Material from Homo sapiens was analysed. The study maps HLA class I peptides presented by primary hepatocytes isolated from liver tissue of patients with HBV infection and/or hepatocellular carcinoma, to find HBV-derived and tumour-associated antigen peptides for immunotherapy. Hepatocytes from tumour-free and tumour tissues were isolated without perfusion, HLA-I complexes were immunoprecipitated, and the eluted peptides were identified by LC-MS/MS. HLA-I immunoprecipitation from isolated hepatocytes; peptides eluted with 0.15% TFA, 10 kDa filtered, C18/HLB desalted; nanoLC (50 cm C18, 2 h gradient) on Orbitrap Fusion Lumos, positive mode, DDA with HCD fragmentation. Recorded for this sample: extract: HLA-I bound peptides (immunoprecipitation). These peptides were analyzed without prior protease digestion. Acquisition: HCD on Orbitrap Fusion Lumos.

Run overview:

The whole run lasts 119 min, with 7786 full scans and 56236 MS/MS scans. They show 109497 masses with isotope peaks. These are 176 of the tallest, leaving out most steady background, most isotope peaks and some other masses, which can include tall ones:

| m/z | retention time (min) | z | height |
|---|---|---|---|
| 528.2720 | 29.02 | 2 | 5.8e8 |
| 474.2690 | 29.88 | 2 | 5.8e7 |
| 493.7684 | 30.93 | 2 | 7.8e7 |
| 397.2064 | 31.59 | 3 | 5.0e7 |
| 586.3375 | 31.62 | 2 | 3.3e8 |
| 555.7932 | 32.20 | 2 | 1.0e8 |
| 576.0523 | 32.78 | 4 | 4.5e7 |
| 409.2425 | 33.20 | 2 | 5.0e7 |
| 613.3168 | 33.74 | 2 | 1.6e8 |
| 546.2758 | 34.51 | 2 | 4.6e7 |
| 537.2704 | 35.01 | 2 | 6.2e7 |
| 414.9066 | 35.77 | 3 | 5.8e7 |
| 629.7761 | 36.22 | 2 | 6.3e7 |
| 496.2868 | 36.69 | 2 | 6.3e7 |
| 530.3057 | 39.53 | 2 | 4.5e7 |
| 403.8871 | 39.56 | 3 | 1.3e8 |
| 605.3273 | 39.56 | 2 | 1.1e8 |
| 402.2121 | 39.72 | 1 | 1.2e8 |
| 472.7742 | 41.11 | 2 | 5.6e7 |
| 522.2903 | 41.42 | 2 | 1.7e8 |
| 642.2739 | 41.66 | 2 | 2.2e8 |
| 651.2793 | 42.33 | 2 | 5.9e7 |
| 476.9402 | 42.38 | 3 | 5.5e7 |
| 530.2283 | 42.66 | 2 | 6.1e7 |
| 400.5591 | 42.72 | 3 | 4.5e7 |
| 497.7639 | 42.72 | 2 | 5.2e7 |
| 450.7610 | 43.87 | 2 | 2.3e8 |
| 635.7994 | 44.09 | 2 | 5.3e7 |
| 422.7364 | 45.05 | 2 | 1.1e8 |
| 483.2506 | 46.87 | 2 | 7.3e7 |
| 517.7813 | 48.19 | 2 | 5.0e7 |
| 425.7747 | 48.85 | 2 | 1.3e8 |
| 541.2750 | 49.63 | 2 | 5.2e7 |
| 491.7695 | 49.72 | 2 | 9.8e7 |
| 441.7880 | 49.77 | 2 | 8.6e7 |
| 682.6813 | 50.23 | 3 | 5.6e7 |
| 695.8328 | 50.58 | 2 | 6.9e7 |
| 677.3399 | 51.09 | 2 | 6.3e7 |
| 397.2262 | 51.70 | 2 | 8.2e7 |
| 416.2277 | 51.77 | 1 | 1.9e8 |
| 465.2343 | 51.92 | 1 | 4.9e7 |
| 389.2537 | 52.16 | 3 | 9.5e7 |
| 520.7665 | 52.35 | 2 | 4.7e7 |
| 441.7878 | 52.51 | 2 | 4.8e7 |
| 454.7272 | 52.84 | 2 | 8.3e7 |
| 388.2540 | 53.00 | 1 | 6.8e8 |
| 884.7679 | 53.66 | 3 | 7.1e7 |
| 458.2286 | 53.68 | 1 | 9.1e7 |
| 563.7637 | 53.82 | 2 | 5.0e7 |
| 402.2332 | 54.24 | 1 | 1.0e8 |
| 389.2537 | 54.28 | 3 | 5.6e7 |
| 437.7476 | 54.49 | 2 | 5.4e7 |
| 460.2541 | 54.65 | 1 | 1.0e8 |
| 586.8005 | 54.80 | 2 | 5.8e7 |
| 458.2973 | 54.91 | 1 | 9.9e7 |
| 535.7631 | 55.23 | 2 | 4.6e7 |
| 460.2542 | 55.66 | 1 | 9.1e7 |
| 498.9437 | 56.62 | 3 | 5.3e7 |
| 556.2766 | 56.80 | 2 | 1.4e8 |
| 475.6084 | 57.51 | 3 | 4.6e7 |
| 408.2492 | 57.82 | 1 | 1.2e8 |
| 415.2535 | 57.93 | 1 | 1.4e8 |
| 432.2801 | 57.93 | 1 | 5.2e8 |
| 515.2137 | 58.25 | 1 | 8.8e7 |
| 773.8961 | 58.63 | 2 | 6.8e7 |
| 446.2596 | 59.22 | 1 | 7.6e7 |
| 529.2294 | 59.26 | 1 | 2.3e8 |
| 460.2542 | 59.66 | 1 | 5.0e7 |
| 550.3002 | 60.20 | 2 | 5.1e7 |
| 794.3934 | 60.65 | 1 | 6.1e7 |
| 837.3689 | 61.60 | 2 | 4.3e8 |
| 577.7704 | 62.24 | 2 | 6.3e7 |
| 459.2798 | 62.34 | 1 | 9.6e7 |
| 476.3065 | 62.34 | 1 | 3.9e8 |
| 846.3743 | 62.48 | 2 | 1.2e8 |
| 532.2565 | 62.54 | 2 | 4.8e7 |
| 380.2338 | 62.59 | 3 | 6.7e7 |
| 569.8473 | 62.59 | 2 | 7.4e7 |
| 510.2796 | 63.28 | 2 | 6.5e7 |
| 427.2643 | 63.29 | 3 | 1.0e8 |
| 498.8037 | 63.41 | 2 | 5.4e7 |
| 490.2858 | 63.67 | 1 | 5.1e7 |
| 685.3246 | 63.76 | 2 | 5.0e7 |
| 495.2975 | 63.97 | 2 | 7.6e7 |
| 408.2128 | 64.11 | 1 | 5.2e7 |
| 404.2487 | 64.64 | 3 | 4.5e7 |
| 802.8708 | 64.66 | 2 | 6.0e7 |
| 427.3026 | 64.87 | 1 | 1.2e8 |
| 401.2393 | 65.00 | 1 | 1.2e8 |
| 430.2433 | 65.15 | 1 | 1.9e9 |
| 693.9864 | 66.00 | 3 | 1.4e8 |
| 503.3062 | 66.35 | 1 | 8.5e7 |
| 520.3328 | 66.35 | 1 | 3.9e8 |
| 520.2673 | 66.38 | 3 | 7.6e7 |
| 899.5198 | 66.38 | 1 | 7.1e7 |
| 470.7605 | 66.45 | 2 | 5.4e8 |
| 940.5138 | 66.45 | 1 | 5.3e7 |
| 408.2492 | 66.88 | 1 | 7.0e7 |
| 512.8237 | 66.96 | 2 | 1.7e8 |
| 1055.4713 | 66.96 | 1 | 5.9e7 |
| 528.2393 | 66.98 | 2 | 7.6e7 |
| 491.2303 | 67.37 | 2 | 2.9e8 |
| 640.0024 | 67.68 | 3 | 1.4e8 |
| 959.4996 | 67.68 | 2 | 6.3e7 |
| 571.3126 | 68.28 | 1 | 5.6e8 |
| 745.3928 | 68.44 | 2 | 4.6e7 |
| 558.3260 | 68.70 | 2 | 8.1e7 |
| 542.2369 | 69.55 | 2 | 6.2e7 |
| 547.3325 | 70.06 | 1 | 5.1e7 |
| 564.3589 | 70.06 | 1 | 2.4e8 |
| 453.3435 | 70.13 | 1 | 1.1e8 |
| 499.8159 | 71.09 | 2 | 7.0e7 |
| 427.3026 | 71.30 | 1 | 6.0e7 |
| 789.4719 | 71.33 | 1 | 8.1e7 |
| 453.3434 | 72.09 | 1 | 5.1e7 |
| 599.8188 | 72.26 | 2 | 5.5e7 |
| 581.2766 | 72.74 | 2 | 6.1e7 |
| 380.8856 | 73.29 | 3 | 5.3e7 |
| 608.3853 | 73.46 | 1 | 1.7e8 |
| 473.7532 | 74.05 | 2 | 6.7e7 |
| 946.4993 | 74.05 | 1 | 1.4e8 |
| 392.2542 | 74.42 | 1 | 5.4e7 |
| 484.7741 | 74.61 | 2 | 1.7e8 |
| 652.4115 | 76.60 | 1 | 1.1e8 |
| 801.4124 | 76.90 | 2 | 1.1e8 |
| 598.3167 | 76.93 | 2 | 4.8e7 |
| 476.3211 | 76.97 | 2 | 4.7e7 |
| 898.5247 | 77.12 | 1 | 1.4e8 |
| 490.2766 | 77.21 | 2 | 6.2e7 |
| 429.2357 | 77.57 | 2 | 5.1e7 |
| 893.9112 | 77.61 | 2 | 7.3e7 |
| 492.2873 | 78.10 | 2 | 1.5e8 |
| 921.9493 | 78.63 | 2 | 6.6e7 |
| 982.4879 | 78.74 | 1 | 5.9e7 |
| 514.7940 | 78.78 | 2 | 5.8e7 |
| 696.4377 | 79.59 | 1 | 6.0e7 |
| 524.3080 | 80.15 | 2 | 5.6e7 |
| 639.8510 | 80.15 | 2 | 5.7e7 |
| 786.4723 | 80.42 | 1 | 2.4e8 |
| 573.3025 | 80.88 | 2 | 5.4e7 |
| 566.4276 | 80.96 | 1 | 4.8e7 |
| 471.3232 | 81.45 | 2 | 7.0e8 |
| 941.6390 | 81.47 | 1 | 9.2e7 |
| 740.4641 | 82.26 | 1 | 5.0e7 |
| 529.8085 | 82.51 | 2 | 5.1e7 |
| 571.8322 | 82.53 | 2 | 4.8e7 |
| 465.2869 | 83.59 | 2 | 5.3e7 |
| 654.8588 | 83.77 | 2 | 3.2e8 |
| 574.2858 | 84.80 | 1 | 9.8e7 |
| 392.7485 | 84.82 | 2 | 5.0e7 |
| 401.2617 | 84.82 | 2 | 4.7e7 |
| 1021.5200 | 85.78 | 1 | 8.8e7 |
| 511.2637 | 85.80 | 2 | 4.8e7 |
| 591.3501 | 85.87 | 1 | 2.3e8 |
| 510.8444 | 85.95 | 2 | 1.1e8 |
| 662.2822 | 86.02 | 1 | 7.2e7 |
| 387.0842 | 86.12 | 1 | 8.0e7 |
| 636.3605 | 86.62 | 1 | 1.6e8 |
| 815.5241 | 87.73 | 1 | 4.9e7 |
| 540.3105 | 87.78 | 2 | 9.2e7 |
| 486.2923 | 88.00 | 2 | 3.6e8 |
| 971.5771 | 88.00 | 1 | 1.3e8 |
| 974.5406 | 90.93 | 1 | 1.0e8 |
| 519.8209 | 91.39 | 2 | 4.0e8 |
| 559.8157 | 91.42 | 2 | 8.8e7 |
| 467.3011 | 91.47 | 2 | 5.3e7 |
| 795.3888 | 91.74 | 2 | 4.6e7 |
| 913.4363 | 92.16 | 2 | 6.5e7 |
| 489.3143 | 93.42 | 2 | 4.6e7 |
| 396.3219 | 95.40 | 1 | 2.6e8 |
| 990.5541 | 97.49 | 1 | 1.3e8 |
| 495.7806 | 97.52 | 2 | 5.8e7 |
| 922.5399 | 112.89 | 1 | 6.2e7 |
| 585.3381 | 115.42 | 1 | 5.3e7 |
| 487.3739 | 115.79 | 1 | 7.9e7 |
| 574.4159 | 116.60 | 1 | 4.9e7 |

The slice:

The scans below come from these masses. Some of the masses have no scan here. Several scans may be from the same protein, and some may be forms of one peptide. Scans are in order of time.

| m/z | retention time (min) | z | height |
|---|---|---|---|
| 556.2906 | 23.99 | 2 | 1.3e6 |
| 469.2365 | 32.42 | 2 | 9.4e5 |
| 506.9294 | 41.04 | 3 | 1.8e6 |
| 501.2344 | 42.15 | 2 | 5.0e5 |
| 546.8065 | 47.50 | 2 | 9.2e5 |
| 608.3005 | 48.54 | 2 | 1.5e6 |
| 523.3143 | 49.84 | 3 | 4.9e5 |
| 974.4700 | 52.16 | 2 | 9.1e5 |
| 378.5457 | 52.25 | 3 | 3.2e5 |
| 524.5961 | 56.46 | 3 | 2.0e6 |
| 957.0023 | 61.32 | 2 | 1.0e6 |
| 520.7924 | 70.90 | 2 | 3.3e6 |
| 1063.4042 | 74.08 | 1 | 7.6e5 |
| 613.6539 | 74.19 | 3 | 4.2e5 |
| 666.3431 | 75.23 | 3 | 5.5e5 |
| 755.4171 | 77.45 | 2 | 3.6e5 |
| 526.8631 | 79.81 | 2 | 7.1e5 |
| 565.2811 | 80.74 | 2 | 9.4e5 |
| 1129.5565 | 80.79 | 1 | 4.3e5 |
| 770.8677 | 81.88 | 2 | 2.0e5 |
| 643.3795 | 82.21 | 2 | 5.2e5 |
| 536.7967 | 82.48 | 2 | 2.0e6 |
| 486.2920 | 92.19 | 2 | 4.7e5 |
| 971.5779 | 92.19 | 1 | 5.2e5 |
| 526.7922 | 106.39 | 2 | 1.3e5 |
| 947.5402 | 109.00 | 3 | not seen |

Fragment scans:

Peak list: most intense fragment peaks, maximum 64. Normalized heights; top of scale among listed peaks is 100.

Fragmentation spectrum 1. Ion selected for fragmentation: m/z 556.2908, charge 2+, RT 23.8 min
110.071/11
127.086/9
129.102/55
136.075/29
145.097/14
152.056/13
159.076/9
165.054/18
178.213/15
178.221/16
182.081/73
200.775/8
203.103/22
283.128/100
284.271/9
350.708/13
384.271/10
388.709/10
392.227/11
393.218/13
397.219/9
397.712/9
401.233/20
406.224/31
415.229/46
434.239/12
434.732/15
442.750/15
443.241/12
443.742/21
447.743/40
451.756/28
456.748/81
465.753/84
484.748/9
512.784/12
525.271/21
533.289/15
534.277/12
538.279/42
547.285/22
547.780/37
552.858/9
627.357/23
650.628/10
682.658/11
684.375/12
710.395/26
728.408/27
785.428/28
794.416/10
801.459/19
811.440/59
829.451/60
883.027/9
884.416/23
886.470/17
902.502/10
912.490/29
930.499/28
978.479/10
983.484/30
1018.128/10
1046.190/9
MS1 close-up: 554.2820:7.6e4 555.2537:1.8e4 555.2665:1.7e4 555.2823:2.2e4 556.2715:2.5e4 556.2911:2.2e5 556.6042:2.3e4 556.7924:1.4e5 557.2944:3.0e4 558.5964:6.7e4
Peptide call: KVRNETTTY - confident, 99%
Peak identities: {"y_1": 182.081, "y_2": 283.128, "y_7": 884.416, "y_8": 983.484, "b_3": 384.271, "b_5": 627.357, "b_6": 728.408, "b_7": 829.451, "b_7++": 415.229, "b_8": 930.499, "b_8++": 465.753, "b_6-H2O": 710.395, "b_7-H2O": 811.440, "b_7-H2O++": 406.224, "b_8-H2O": 912.490, "b_8-H2O++": 456.748, "a_7": 801.459, "a_8": 902.502, "precursor-H2O++": 547.285, "precursor-NH3++": 547.780, "internal-TT": 203.103, "imm Y": 136.075}

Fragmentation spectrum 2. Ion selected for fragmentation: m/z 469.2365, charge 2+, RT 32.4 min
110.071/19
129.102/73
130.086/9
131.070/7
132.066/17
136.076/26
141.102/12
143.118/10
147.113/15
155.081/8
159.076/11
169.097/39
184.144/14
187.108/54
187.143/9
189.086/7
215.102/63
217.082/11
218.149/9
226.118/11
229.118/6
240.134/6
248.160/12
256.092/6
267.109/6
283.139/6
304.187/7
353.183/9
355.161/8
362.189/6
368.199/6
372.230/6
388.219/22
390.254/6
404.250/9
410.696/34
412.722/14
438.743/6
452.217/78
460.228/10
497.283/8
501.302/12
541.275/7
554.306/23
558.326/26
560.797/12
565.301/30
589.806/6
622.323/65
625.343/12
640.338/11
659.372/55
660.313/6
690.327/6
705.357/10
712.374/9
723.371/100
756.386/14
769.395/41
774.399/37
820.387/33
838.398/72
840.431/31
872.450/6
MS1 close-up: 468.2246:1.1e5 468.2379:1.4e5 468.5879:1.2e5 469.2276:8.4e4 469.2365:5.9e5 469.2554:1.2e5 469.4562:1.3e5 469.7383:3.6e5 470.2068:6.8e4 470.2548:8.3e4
Peptide call: VDTGIGM(ox)TK - confident, 99%
Peak identities: {"y_1": 147.113, "y_2": 248.160, "y_4": 452.217, "y_5": 565.301, "y_6": 622.323, "y_7": 723.371, "y_7++": 362.189, "y_8": 838.398, "b_2": 215.102, "y_1-H2O": 129.102, "y_1-NH3": 130.086, "y_4-CH4SO": 388.219, "y_5-CH4SO": 501.302, "y_6-CH4SO": 558.326, "y_7-CH4SO": 659.372, "y_7-H2O": 705.357, "y_7-H2O++": 353.183, "y_8-CH4SO": 774.399, "y_8-H2O": 820.387, "y_8-H2O++": 410.696, "b_4-H2O": 355.161, "a_2": 187.108, "precursor-H2O++": 460.228, "internal-TG": 159.076, "internal-DT-CO": 189.086, "internal-DT": 217.082}

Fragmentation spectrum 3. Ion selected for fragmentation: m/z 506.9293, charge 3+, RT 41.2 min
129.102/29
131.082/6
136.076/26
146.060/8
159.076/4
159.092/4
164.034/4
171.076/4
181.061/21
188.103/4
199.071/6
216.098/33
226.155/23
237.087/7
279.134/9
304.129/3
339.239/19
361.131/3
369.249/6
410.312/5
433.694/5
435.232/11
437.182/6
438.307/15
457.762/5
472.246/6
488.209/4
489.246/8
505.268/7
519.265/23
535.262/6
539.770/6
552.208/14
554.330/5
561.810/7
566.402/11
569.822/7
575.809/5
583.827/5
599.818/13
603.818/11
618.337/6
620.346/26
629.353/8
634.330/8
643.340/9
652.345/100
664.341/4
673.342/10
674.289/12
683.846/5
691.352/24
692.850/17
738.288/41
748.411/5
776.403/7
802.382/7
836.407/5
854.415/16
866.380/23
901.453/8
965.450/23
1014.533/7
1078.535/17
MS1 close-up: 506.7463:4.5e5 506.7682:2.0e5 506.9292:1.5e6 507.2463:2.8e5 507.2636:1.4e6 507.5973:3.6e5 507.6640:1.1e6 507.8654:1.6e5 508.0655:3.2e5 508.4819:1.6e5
Peptide call: SQPKIVKWDRDM(ox) - confident, 99%
Peak identities: {"y_3": 437.182, "y_4": 552.208, "y_5": 738.288, "y_6": 866.380, "y_6++": 433.694, "y_7": 965.450, "y_8": 1078.535, "y_8++": 539.770, "y_9++": 603.818, "y_10++": 652.345, "y_10+++": 435.232, "b_2": 216.098, "b_5": 554.330, "y_4-CH4SO": 488.209, "y_5-CH4SO": 674.289, "y_5-NH3++": 361.131, "y_6-CH4SO": 802.382, "y_7-CH4SO": 901.453, "y_8-CH4SO": 1014.533, "y_10-CH4SO++": 620.346, "y_10-H2O++": 643.340, "b_2-NH3": 199.071, "a_2": 188.103, "internal-PKI": 339.239, "internal-PKIV": 438.307, "internal-PKIVK": 566.402, "imm W": 159.092}

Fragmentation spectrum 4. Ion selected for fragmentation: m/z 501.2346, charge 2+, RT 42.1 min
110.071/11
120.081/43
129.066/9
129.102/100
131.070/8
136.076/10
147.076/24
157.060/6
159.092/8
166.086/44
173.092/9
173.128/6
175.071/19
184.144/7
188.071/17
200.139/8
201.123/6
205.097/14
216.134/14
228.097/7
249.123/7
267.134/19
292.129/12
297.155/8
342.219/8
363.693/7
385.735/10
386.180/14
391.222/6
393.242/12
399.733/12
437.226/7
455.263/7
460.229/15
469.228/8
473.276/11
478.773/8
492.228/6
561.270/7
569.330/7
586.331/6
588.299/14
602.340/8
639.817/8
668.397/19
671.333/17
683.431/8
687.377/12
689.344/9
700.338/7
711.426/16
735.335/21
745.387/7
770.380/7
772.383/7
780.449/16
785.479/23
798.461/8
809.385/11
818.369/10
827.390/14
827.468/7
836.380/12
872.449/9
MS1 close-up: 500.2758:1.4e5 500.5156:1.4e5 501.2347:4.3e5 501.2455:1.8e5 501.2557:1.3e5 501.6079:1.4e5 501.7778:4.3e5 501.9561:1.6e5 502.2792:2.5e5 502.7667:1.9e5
Peptide call: SSAKVDM(ox)TF - confident, 99%
Peak identities: {"y_1": 166.086, "y_2": 267.134, "y_7": 827.390, "b_2": 175.071, "b_5": 473.276, "b_6": 588.299, "b_7": 735.335, "b_8": 836.380, "y_2-H2O": 249.123, "y_7-H2O": 809.385, "b_2-H2O": 157.060, "b_3-H2O": 228.097, "b_5-H2O": 455.263, "b_7-CH4SO": 671.333, "b_8-CH4SO": 772.383, "b_8-H2O": 818.369, "a_2": 147.076, "precursor-H2O++": 492.228, "imm F": 120.081}

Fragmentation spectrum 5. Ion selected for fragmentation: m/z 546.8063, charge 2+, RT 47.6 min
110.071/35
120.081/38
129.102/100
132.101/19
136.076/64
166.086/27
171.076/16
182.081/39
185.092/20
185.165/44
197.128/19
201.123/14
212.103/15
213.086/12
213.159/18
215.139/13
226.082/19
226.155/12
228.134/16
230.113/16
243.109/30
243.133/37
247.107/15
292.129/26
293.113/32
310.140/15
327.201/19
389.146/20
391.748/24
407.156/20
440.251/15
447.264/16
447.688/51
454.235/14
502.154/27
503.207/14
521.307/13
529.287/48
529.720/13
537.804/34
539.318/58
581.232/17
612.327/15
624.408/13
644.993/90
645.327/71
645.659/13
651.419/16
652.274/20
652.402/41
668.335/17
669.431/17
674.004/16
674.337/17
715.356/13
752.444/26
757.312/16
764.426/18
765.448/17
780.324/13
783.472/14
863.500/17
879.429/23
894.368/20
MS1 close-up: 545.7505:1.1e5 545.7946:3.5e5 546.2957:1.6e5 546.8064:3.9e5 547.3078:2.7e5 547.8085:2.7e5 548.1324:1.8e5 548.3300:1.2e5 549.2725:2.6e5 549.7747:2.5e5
Peptide call: QTVKVINQY - confident, 99%
Peak identities: {"y_1": 182.081, "y_2": 310.140, "y_6": 764.426, "y_7": 863.500, "b_2": 230.113, "b_6": 669.431, "b_7": 783.472, "y_2-H2O": 292.129, "y_2-NH3": 293.113, "y_3-NH3": 407.156, "b_2-H2O": 212.103, "b_2-NH3": 213.086, "b_4-NH3": 440.251, "b_5-NH3": 539.318, "b_6-H2O": 651.419, "b_6-NH3": 652.402, "b_8-H2O++": 447.264, "precursor-H2O++": 537.804, "internal-VIN": 327.201, "imm Y": 136.076}

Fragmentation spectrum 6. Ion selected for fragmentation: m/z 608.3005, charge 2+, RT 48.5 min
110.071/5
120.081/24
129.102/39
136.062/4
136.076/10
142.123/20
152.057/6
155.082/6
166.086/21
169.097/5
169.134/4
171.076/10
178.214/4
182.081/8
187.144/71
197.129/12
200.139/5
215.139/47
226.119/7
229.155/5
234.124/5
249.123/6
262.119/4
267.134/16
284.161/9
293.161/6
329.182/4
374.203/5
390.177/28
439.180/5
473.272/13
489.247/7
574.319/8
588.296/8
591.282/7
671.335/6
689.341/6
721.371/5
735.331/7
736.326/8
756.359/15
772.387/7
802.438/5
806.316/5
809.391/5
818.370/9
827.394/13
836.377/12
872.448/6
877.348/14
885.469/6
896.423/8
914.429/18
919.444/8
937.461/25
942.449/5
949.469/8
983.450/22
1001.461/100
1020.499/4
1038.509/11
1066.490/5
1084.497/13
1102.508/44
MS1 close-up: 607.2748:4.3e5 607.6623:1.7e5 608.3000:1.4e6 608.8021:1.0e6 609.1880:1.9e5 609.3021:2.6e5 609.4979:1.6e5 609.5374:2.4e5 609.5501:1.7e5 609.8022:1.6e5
Relative to scan 4, the neutral mass is about 214.13 Da heavier. The peaks in common include scan 4's y_1, y_2 and y_7. Shifted by that mass: scan 4's b_6 to 802.438 (b_8 here), b_7 to 949.469 (b_9 here).
Peptide call: ITSSAKVDM(ox)TF - confident, 99%
Peak identities: {"y_1": 166.086, "y_2": 267.134, "y_6": 756.359, "y_7": 827.394, "y_8": 914.429, "y_9": 1001.461, "y_10": 1102.508, "b_2": 215.139, "b_8": 802.438, "b_9": 949.469, "y_2-H2O": 249.123, "y_7-H2O": 809.391, "y_8-H2O": 896.423, "y_9-CH4SO": 937.461, "y_9-H2O": 983.450, "y_10-CH4SO": 1038.509, "y_10-H2O": 1084.497, "b_2-H2O": 197.129, "b_3-H2O": 284.161, "b_9-CH4SO": 885.469, "a_2": 187.144, "internal-AK": 200.139, "internal-SSAK": 374.203, "imm F": 120.081}

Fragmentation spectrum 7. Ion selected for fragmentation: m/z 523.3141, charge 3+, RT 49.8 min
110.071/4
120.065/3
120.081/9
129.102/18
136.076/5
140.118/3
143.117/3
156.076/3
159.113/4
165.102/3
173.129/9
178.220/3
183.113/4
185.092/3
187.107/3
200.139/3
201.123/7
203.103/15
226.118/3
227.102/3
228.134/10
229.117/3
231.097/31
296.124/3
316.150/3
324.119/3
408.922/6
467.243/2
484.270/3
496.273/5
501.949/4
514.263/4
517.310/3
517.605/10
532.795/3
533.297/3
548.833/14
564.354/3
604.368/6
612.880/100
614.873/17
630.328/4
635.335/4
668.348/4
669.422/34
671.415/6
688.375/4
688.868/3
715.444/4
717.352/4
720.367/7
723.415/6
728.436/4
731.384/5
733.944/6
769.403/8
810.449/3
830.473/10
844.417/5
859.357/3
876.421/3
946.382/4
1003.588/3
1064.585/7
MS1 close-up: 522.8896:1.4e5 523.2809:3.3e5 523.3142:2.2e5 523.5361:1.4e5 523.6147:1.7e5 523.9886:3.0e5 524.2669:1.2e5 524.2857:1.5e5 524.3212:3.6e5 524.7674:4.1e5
Peptide call: TEIPASNIRRVIAK - probable, 90%
Peak identities: {"y_10++": 564.354, "y_11++": 612.880, "y_11+++": 408.922, "y_12++": 669.422, "y_13++": 733.944, "b_2": 231.097, "y_1-H2O": 129.102, "y_2-H2O": 200.139, "y_2-NH3": 201.123, "y_11-NH3++": 604.368, "a_2": 203.103, "precursor-H2O+++": 517.310, "internal-NI": 228.134}

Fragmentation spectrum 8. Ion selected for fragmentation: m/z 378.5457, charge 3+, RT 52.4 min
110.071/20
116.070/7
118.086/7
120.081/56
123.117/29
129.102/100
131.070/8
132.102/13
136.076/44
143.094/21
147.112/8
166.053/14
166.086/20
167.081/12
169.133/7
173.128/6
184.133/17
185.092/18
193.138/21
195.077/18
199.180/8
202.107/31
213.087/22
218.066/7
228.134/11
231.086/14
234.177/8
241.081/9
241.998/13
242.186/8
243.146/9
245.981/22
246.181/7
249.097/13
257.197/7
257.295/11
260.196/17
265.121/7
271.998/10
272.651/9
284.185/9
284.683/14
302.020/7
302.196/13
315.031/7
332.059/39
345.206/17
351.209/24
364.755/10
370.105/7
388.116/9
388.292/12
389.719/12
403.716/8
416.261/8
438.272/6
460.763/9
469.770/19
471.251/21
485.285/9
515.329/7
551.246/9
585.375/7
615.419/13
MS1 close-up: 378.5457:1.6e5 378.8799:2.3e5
Peptide call: EEM(ox)LNLKKL - probable, 90%
Peak identities: {"y_1": 132.102, "y_2": 260.196, "y_3": 388.292, "y_5": 615.419, "y_6++": 364.755, "y_7++": 438.272, "y_2-H2O": 242.186, "b_2-H2O": 241.081, "b_3-H2O": 388.116}

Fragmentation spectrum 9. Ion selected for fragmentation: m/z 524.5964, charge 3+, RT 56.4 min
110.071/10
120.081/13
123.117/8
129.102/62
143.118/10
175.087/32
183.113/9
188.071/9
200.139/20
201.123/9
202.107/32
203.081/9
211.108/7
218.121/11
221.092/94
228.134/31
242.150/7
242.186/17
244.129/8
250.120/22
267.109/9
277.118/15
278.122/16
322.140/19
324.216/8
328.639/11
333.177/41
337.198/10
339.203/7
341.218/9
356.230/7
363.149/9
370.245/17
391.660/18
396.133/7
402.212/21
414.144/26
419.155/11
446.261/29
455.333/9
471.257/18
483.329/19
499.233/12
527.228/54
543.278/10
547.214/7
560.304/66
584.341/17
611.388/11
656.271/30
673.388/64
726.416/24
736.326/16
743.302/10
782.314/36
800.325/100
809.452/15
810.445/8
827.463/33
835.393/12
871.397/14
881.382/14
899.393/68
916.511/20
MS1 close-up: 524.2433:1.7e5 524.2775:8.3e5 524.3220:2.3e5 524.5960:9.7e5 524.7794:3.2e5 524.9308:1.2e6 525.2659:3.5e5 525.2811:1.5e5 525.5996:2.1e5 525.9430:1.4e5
Peptide call: not identified

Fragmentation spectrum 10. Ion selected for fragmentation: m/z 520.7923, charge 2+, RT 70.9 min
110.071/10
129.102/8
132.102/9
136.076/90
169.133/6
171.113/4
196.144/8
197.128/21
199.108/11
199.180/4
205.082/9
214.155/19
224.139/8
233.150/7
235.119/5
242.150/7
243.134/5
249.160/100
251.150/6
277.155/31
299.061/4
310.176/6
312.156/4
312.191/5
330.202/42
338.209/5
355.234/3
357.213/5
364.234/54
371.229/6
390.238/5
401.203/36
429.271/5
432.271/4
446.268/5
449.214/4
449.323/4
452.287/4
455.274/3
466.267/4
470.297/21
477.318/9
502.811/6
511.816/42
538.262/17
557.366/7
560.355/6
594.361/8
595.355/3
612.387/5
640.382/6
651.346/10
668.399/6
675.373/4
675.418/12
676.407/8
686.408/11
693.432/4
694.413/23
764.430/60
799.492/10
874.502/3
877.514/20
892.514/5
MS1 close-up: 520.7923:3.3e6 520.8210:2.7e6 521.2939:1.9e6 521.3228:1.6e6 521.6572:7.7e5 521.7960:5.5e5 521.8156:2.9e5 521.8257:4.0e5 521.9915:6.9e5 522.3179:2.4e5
Peptide call: YLLLHPVDA - confident, 99%
Peak identities: {"y_2": 205.082, "y_4": 401.203, "y_5": 538.262, "y_6": 651.346, "y_7": 764.430, "y_8": 877.514, "b_2": 277.155, "b_3": 390.238, "b_5": 640.382, "a_2": 249.160, "a_5": 612.387, "internal-PV-CO": 169.133, "internal-PV": 197.128, "internal-HP": 235.119, "internal-LH": 251.150, "internal-PVD": 312.156, "internal-LLH": 364.234, "internal-HPVD": 449.214, "internal-LLLH": 477.318, "imm H": 110.071, "imm Y": 136.076}
Probable co-eluting peptide: QLLEKVPTL (2+, m/z 520.82): y_1 132.102, y_2 233.150, b_2 242.150, y_3 330.202, b_3 355.234, y_4 429.271, y_5 557.366, y_6 686.408, y_7 799.492

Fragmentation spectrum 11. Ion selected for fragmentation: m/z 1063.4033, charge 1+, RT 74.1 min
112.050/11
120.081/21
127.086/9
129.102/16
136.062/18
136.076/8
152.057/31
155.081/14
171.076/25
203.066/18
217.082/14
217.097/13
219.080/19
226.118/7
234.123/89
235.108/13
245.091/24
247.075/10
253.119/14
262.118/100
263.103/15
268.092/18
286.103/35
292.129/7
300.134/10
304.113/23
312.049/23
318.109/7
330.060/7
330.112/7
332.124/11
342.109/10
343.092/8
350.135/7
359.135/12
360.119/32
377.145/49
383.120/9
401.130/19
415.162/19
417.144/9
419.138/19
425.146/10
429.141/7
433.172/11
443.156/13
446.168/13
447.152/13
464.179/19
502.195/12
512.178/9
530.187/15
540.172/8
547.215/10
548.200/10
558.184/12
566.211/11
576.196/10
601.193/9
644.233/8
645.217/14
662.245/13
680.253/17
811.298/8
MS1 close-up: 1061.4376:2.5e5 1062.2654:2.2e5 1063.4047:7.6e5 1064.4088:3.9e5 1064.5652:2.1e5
Peptide call: NFDSTDMSF - confident, 99%
Peak identities: {"y_2": 253.119, "b_2": 262.118, "b_3": 377.145, "b_4": 464.179, "b_6": 680.253, "b_7": 811.298, "y_2-H2O": 235.108, "b_4-H2O": 446.168, "b_4-NH3": 447.152, "b_5-H2O": 547.215, "b_5-NH3": 548.200, "b_6-H2O": 662.245, "a_2": 234.123, "internal-DST-H2O": 286.103, "internal-DST": 304.113, "internal-FDS-H2O": 332.124, "internal-FDS": 350.135, "imm F": 120.081}

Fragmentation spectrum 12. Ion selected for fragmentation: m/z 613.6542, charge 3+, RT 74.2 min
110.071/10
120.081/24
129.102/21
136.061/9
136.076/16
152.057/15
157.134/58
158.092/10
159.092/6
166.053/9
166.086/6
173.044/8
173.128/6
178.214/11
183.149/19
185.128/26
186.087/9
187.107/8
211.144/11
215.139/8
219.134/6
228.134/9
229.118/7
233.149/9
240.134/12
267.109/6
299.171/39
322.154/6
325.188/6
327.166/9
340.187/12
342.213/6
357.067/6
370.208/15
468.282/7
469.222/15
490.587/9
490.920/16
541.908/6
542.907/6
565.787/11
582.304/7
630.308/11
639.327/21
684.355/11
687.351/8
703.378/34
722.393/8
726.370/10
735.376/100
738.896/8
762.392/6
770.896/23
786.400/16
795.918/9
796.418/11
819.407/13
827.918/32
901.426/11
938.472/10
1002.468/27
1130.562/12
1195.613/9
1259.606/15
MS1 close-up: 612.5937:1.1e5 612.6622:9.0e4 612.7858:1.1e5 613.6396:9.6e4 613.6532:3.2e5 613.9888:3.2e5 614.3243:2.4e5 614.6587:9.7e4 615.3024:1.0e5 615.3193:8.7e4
Peptide call: ALNAPIEKTDFGIFRM(ox) - confident, 99%
Peak identities: {"y_1": 166.053, "y_2": 322.154, "y_3": 469.222, "y_4": 582.304, "y_5": 639.327, "y_6": 786.400, "y_7": 901.426, "y_8": 1002.468, "y_9": 1130.562, "y_9++": 565.787, "y_10": 1259.606, "y_10++": 630.308, "y_12++": 735.376, "y_13++": 770.896, "y_14++": 827.918, "b_2": 185.128, "b_3": 299.171, "b_4": 370.208, "y_6-CH4SO": 722.393, "y_8-CH4SO": 938.472, "y_10-CH4SO": 1195.613, "y_12-CH4SO++": 703.378, "y_12-H2O++": 726.370, "y_13-CH4SO++": 738.896, "y_14-CH4SO++": 795.918, "y_14-NH3++": 819.407, "a_2": 157.134, "a_4": 342.213, "internal-NA-CO": 158.092, "internal-PI-CO": 183.149, "internal-NA": 186.087, "internal-PI": 211.144, "internal-LN": 228.134, "internal-PIE": 340.187, "internal-PIEK": 468.282, "internal-PIEKTD": 684.355, "imm F": 120.081, "y_14-CH4SO++ isotope": 796.418}

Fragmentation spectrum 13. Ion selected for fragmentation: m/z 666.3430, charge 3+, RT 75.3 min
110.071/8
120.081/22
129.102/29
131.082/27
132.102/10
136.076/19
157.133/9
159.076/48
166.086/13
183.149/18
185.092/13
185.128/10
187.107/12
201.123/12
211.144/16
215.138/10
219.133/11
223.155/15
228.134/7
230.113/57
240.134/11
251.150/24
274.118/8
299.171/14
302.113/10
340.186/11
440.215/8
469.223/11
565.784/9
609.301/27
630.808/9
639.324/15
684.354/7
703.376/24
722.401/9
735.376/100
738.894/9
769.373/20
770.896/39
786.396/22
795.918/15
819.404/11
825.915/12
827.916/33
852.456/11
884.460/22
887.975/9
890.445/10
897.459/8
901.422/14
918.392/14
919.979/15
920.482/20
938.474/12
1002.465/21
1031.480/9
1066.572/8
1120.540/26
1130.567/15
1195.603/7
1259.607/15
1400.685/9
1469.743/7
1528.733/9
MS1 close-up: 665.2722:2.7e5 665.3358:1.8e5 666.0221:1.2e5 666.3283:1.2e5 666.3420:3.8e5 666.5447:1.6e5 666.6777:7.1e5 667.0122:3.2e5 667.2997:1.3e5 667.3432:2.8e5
Compared with scan 12, this peptide measures about 158.07 Da heavier. Recurring here: scan 12's y_7, y_8, y_9, y_9++, y_10, y_12++, y_13++ and y_14++.
Peptide call: SAALNAPIEKTDFGIFRM(ox) - confident, 99%
Peak identities: {"y_3": 469.223, "y_5": 639.324, "y_6": 786.396, "y_7": 901.422, "y_8": 1002.465, "y_9": 1130.567, "y_9++": 565.784, "y_10": 1259.607, "y_12": 1469.743, "y_12++": 735.376, "y_13++": 770.896, "y_14++": 827.916, "y_15++": 884.460, "y_16++": 919.979, "b_2": 159.076, "b_3": 230.113, "y_6-CH4SO": 722.401, "y_6-NH3": 769.373, "y_8-CH4SO": 938.474, "y_9-CH4SO": 1066.572, "y_10-CH4SO": 1195.603, "y_12-CH4SO++": 703.376, "y_13-CH4SO++": 738.894, "y_14-CH4SO++": 795.918, "y_14-NH3++": 819.404, "y_15-CH4SO++": 852.456, "y_16-CH4SO++": 887.975, "b_5-NH3": 440.215, "a_2": 131.082, "internal-AL-CO": 157.133, "internal-PI-CO": 183.149, "internal-AL": 185.128, "internal-PI": 211.144, "internal-LN": 228.134, "internal-ALN": 299.171, "internal-PIE": 340.186, "internal-PIEKTD": 684.354, "imm F": 120.081, "y_16++ isotope": 920.482}

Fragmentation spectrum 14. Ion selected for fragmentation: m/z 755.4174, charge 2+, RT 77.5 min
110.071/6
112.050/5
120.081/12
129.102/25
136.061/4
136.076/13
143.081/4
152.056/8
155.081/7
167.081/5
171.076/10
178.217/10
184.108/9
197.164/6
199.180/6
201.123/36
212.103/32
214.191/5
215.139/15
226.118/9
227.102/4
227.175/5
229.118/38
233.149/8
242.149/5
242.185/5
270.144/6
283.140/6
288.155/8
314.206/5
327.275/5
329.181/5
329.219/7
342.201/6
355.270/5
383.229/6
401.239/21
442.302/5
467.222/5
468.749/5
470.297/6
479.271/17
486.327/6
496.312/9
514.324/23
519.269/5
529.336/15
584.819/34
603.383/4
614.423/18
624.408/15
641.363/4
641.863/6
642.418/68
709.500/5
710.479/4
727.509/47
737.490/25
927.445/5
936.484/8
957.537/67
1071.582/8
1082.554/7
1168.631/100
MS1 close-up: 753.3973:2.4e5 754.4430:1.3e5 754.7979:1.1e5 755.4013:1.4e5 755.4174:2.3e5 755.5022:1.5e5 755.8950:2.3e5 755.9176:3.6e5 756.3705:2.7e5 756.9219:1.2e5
Peptide call: DIIPNPQERTLTL - confident, 99%
Peak identities: {"y_2": 233.149, "y_5": 603.383, "y_8": 957.537, "y_8++": 479.271, "y_9": 1071.582, "y_10": 1168.631, "y_10++": 584.819, "y_11++": 641.363, "b_2": 229.118, "b_3": 342.201, "y_2-H2O": 215.139, "a_2": 201.123, "a_3": 314.206, "y_11++ isotope": 641.863}

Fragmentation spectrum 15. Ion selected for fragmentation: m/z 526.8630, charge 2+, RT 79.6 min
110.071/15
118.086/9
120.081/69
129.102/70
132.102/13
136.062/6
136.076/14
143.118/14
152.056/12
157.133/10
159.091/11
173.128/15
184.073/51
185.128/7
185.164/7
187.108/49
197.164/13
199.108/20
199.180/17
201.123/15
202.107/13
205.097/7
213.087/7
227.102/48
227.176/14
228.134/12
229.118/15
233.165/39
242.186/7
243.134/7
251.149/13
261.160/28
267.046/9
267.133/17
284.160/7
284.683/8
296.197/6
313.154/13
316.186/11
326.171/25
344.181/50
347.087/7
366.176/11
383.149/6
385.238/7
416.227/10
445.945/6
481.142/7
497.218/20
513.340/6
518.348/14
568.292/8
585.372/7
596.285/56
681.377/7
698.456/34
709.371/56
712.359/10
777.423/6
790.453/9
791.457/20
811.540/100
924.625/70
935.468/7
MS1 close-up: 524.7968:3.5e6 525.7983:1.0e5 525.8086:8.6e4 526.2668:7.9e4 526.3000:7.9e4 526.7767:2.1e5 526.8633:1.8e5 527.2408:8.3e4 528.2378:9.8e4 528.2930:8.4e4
Peptide call: KLLLRLPSL - confident, 99%
Peak identities: {"y_1": 132.102, "y_3": 316.186, "y_5": 585.372, "y_6": 698.456, "y_7": 811.540, "y_8": 924.625, "b_2": 242.186, "y_2-H2O": 201.123, "precursor-NH3++": 518.348}

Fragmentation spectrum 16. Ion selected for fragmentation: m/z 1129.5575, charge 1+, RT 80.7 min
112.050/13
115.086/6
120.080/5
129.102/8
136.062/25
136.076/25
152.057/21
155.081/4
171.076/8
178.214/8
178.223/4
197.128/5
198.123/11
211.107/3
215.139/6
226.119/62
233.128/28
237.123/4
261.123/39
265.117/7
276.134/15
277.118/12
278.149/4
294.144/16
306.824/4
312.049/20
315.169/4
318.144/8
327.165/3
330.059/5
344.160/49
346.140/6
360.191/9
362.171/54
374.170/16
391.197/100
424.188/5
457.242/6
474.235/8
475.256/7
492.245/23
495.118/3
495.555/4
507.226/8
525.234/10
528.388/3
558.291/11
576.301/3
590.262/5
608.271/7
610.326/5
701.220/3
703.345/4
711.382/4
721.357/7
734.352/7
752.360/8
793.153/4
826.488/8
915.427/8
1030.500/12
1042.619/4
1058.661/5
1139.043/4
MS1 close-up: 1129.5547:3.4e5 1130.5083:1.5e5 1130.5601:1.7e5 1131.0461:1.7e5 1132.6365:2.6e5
Peptide call: ITYPYTPQF - confident, 99%
Peak identities: {"y_2": 294.144, "y_3": 391.197, "y_4": 492.245, "y_6": 752.360, "y_7": 915.427, "b_2": 215.139, "b_4": 475.256, "y_2-H2O": 276.134, "y_4-H2O": 474.235, "y_6-H2O": 734.352, "b_4-H2O": 457.242, "b_6-H2O": 721.357, "internal-TPQ": 327.165, "internal-TYP-H2O": 344.160, "internal-TYP": 362.171, "internal-YPY": 424.188, "internal-TYPY": 525.234, "imm F": 120.080, "imm Y": 136.076}

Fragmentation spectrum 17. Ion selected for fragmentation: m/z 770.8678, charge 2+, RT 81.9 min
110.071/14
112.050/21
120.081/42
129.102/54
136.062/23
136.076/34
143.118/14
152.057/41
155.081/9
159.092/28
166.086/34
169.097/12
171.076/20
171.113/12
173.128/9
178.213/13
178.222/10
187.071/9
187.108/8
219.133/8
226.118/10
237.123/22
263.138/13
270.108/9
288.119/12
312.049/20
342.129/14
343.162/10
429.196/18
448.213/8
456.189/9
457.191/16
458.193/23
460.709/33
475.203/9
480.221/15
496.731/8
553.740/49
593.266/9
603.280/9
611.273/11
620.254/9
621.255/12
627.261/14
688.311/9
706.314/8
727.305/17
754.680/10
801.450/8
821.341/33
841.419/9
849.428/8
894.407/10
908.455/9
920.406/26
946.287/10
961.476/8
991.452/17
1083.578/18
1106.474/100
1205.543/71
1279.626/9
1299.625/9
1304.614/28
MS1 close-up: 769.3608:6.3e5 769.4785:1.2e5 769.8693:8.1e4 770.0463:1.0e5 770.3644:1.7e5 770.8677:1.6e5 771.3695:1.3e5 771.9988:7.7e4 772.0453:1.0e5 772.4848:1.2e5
Peptide call: GHLGDPEDVADVVAF - confident, 99%
Peak identities: {"y_1": 166.086, "y_2": 237.123, "b_5": 480.221, "b_7": 706.314, "b_8": 821.341, "b_9": 920.406, "b_9++": 460.709, "b_10": 991.452, "b_11": 1106.474, "b_11++": 553.740, "b_12": 1205.543, "b_12++": 603.280, "b_13": 1304.614, "b_7-H2O": 688.311, "internal-LG-CO": 143.118, "internal-LG": 171.113, "internal-AD": 187.071, "internal-GDP": 270.108, "internal-DPE": 342.129, "internal-PEDVAD": 627.261, "imm H": 110.071, "imm F": 120.081}

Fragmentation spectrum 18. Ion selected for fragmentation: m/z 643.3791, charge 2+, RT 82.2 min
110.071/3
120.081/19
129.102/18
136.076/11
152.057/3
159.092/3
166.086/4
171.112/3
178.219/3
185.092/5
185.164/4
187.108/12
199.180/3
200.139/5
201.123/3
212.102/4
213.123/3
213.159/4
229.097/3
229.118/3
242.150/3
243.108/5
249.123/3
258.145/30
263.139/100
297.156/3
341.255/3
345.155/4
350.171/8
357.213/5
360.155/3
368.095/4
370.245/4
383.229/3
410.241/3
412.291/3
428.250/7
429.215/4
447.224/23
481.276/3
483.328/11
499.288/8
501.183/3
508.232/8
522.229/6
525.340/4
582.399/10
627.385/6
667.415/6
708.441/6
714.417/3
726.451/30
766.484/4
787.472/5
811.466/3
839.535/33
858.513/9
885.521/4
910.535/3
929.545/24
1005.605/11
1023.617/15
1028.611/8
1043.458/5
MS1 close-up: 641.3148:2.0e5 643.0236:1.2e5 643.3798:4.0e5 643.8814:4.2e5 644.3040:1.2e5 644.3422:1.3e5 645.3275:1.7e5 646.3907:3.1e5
Peptide call: SGLVAAKVIPSPF - confident, 99%
Peak identities: {"y_1": 166.086, "y_2": 263.139, "y_3": 350.171, "y_4": 447.224, "y_7": 787.472, "y_8": 858.513, "y_9": 929.545, "y_10": 1028.611, "b_3": 258.145, "b_4": 357.213, "b_5": 428.250, "b_6": 499.288, "b_7": 627.385, "b_8": 726.451, "b_9": 839.535, "b_11": 1023.617, "y_4-H2O": 429.215, "b_5-H2O": 410.241, "b_6-H2O": 481.276, "b_8-H2O": 708.441, "b_11-H2O": 1005.605, "internal-GL": 171.112, "internal-PS": 185.092, "internal-LV-CO": 185.164, "internal-AK": 200.139, "internal-LV": 213.159, "internal-VAA": 242.150, "internal-KVI": 341.255, "internal-VAAK": 370.245, "internal-AKVI": 412.291, "imm F": 120.081}

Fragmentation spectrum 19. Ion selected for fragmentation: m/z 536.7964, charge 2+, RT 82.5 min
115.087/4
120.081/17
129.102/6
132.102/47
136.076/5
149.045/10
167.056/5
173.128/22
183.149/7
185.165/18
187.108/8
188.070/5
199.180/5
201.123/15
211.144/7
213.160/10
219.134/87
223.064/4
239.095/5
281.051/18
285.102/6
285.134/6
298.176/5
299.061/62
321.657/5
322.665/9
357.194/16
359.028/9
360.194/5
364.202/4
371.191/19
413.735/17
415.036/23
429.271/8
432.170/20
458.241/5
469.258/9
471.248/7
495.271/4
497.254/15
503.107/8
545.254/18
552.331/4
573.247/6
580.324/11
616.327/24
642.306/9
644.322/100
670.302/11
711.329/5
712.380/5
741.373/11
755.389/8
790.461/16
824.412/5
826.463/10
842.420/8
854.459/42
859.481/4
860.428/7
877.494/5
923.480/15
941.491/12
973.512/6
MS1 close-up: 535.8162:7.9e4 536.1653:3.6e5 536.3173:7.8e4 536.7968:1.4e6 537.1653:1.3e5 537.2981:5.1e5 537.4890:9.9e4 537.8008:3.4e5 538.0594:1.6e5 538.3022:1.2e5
Peptide call: VLM(ox)HFPLSL - confident, 99%
Peak identities: {"y_1": 132.102, "y_2": 219.134, "y_4": 429.271, "y_7": 860.428, "y_8": 973.512, "b_2": 213.160, "b_3": 360.194, "b_4": 497.254, "b_5": 644.322, "b_5++": 322.665, "b_6": 741.373, "b_6++": 371.191, "b_7": 854.459, "b_8": 941.491, "b_8++": 471.248, "y_2-H2O": 201.123, "y_7-H2O": 842.420, "b_5-CH4SO": 580.324, "b_7-CH4SO": 790.461, "b_8-CH4SO": 877.494, "b_8-H2O": 923.480, "a_2": 185.165, "a_4": 469.258, "a_5": 616.327, "a_7": 826.463, "internal-PL-CO": 183.149, "internal-PL": 211.144, "internal-M(ox)H": 285.102, "internal-HF": 285.134, "internal-PLS": 298.176, "internal-M(ox)HF": 432.170, "internal-HFPL": 495.271, "internal-LM(ox)HF": 545.254, "imm F": 120.081}

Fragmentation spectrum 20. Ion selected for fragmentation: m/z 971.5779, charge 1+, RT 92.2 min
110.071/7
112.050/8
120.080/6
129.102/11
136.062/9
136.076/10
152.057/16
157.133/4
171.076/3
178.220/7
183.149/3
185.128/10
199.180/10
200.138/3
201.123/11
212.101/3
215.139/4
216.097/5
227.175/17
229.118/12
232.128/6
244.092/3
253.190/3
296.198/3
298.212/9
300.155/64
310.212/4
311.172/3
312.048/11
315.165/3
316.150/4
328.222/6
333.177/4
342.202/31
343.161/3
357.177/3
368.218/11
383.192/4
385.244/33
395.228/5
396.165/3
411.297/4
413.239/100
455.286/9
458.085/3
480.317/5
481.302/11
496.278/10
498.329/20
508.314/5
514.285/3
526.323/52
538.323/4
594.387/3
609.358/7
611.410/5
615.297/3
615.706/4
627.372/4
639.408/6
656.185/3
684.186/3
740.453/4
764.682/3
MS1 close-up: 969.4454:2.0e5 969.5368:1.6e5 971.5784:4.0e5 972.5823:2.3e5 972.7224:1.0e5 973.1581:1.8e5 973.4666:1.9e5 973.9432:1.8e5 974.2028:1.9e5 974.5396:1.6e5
Peptide call: ALDILITNV - confident, 98%
Peak identities: {"y_2": 232.128, "y_3": 333.177, "b_2": 185.128, "b_3": 300.155, "b_4": 413.239, "b_5": 526.323, "b_6": 639.408, "b_7": 740.453, "y_3-H2O": 315.165, "b_4-H2O": 395.228, "b_5-H2O": 508.314, "a_2": 157.133, "a_4": 385.244, "a_5": 498.329, "a_6": 611.410, "internal-IL-CO": 199.180, "internal-LD-CO": 201.123, "internal-IT": 215.139, "internal-TN": 216.097, "internal-IL": 227.175, "internal-LD": 229.118, "internal-LIT-H2O": 310.212, "internal-LIT": 328.222, "internal-LDI": 342.202, "internal-LDIL": 455.286}

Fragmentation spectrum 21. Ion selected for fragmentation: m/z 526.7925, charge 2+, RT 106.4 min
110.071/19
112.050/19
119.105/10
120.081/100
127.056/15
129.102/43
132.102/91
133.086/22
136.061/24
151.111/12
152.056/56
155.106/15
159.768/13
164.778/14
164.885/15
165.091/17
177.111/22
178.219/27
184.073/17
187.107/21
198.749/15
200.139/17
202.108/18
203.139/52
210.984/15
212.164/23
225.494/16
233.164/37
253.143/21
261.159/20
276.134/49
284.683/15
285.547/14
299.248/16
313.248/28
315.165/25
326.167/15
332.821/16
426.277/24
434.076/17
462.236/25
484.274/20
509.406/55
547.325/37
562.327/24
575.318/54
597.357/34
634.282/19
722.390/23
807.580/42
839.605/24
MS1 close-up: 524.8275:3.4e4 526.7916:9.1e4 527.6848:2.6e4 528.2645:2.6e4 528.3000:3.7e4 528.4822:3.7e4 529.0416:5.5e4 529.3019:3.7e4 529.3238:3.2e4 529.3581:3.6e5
Peptide call: FLSNIFQAL - confident, 99%
Peak identities: {"y_1": 132.102, "y_2": 203.139, "b_2": 261.159, "b_4": 462.236, "b_5": 575.318, "b_6": 722.390, "a_2": 233.164, "a_5": 547.325, "internal-LSN": 315.165, "imm F": 120.081}

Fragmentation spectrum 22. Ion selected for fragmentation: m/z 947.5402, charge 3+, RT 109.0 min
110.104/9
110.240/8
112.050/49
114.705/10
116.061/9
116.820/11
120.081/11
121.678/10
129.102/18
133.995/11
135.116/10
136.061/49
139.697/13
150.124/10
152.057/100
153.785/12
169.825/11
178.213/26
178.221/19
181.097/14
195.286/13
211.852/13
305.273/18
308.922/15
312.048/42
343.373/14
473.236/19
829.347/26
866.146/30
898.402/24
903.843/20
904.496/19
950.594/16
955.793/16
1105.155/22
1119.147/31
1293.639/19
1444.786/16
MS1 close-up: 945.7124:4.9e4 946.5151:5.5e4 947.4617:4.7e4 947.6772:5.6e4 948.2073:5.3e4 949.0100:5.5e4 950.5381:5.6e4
Peptide call: no confident match

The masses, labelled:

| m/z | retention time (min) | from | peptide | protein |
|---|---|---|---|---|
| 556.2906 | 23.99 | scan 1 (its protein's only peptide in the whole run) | KVRNETTTY | LPAR6 (rests on one peptide) |
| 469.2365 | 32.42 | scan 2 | VDTGIGM(ox)TK | HSP90AB1 (or a close relative) |
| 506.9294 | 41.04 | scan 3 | SQPKIVKWDRDM(ox) | B2M |
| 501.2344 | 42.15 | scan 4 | SSAKVDM(ox)TF | FKBP8 |
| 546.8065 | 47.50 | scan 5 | QTVKVINQY | USP10 |
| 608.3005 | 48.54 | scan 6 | ITSSAKVDM(ox)TF | FKBP8 |
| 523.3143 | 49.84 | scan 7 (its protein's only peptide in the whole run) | TEIPASNIRRVIAK | PDHX (rests on one peptide) |
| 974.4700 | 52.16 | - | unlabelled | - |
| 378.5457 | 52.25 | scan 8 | EEM(ox)LNLKKL | USP10 |
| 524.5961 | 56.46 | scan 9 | unlabelled | - |
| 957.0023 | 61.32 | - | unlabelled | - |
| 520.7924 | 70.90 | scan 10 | YLLLHPVDA | APOF |
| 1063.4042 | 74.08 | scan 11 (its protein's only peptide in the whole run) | NFDSTDMSF | HIDE1 (rests on one peptide) |
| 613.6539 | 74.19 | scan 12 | ALNAPIEKTDFGIFRM(ox) | MCCC2 |
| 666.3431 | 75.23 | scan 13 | SAALNAPIEKTDFGIFRM(ox) | MCCC2 |
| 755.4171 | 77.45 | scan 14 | DIIPNPQERTLTL | HSP90AB1 |
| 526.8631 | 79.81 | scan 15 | KLLLRLPSL | NR2F2 (or a close relative) |
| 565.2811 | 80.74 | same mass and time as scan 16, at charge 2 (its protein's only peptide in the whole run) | ITYPYTPQF | NFAM1 (rests on one peptide) |
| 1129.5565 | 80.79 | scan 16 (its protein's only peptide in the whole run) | ITYPYTPQF | NFAM1 (rests on one peptide) |
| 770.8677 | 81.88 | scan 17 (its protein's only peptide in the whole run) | GHLGDPEDVADVVAF | HSD17B8 (rests on one peptide) |
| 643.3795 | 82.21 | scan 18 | SGLVAAKVIPSPF | SHMT2 |
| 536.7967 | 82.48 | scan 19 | VLM(ox)HFPLSL | APOF |
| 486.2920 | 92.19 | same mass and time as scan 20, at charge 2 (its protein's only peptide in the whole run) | ALDILITNV | TBPL1 (rests on one peptide) |
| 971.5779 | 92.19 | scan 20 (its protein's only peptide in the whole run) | ALDILITNV | TBPL1 (rests on one peptide) |
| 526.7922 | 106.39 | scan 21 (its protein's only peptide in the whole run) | FLSNIFQAL | SAAL1 (rests on one peptide) |
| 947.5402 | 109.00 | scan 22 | unlabelled | - |

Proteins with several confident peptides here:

- Scans 2 and 14: 2 peptides of Heat shock protein HSP 90-beta (HSP90AB1, P08238). These scans cover residues 74-95 of its 724 residues. 1 of the peptides could also come from a close relative.
- Scans 4 and 6: 2 peptides of Peptidyl-prolyl cis-trans isomerase FKBP8 (FKBP8, Q14318). These scans cover residues 251-261 of its 412 residues.
- Scans 5 and 8: 2 peptides of Ubiquitin carboxyl-terminal hydrolase 10 (USP10, Q14694). These scans cover residues 537-545 and 768-776 of its 798 residues.
- Scans 10 and 19: 2 peptides of Apolipoprotein F (APOF, Q13790). These scans cover residues 28-36 and 45-53 of its 326 residues.
- Scans 12 and 13: 2 peptides of Methylcrotonoyl-CoA carboxylase beta chain, mitochondrial (MCCC2, Q9HCC0). These scans cover residues 546-563 of its 563 residues.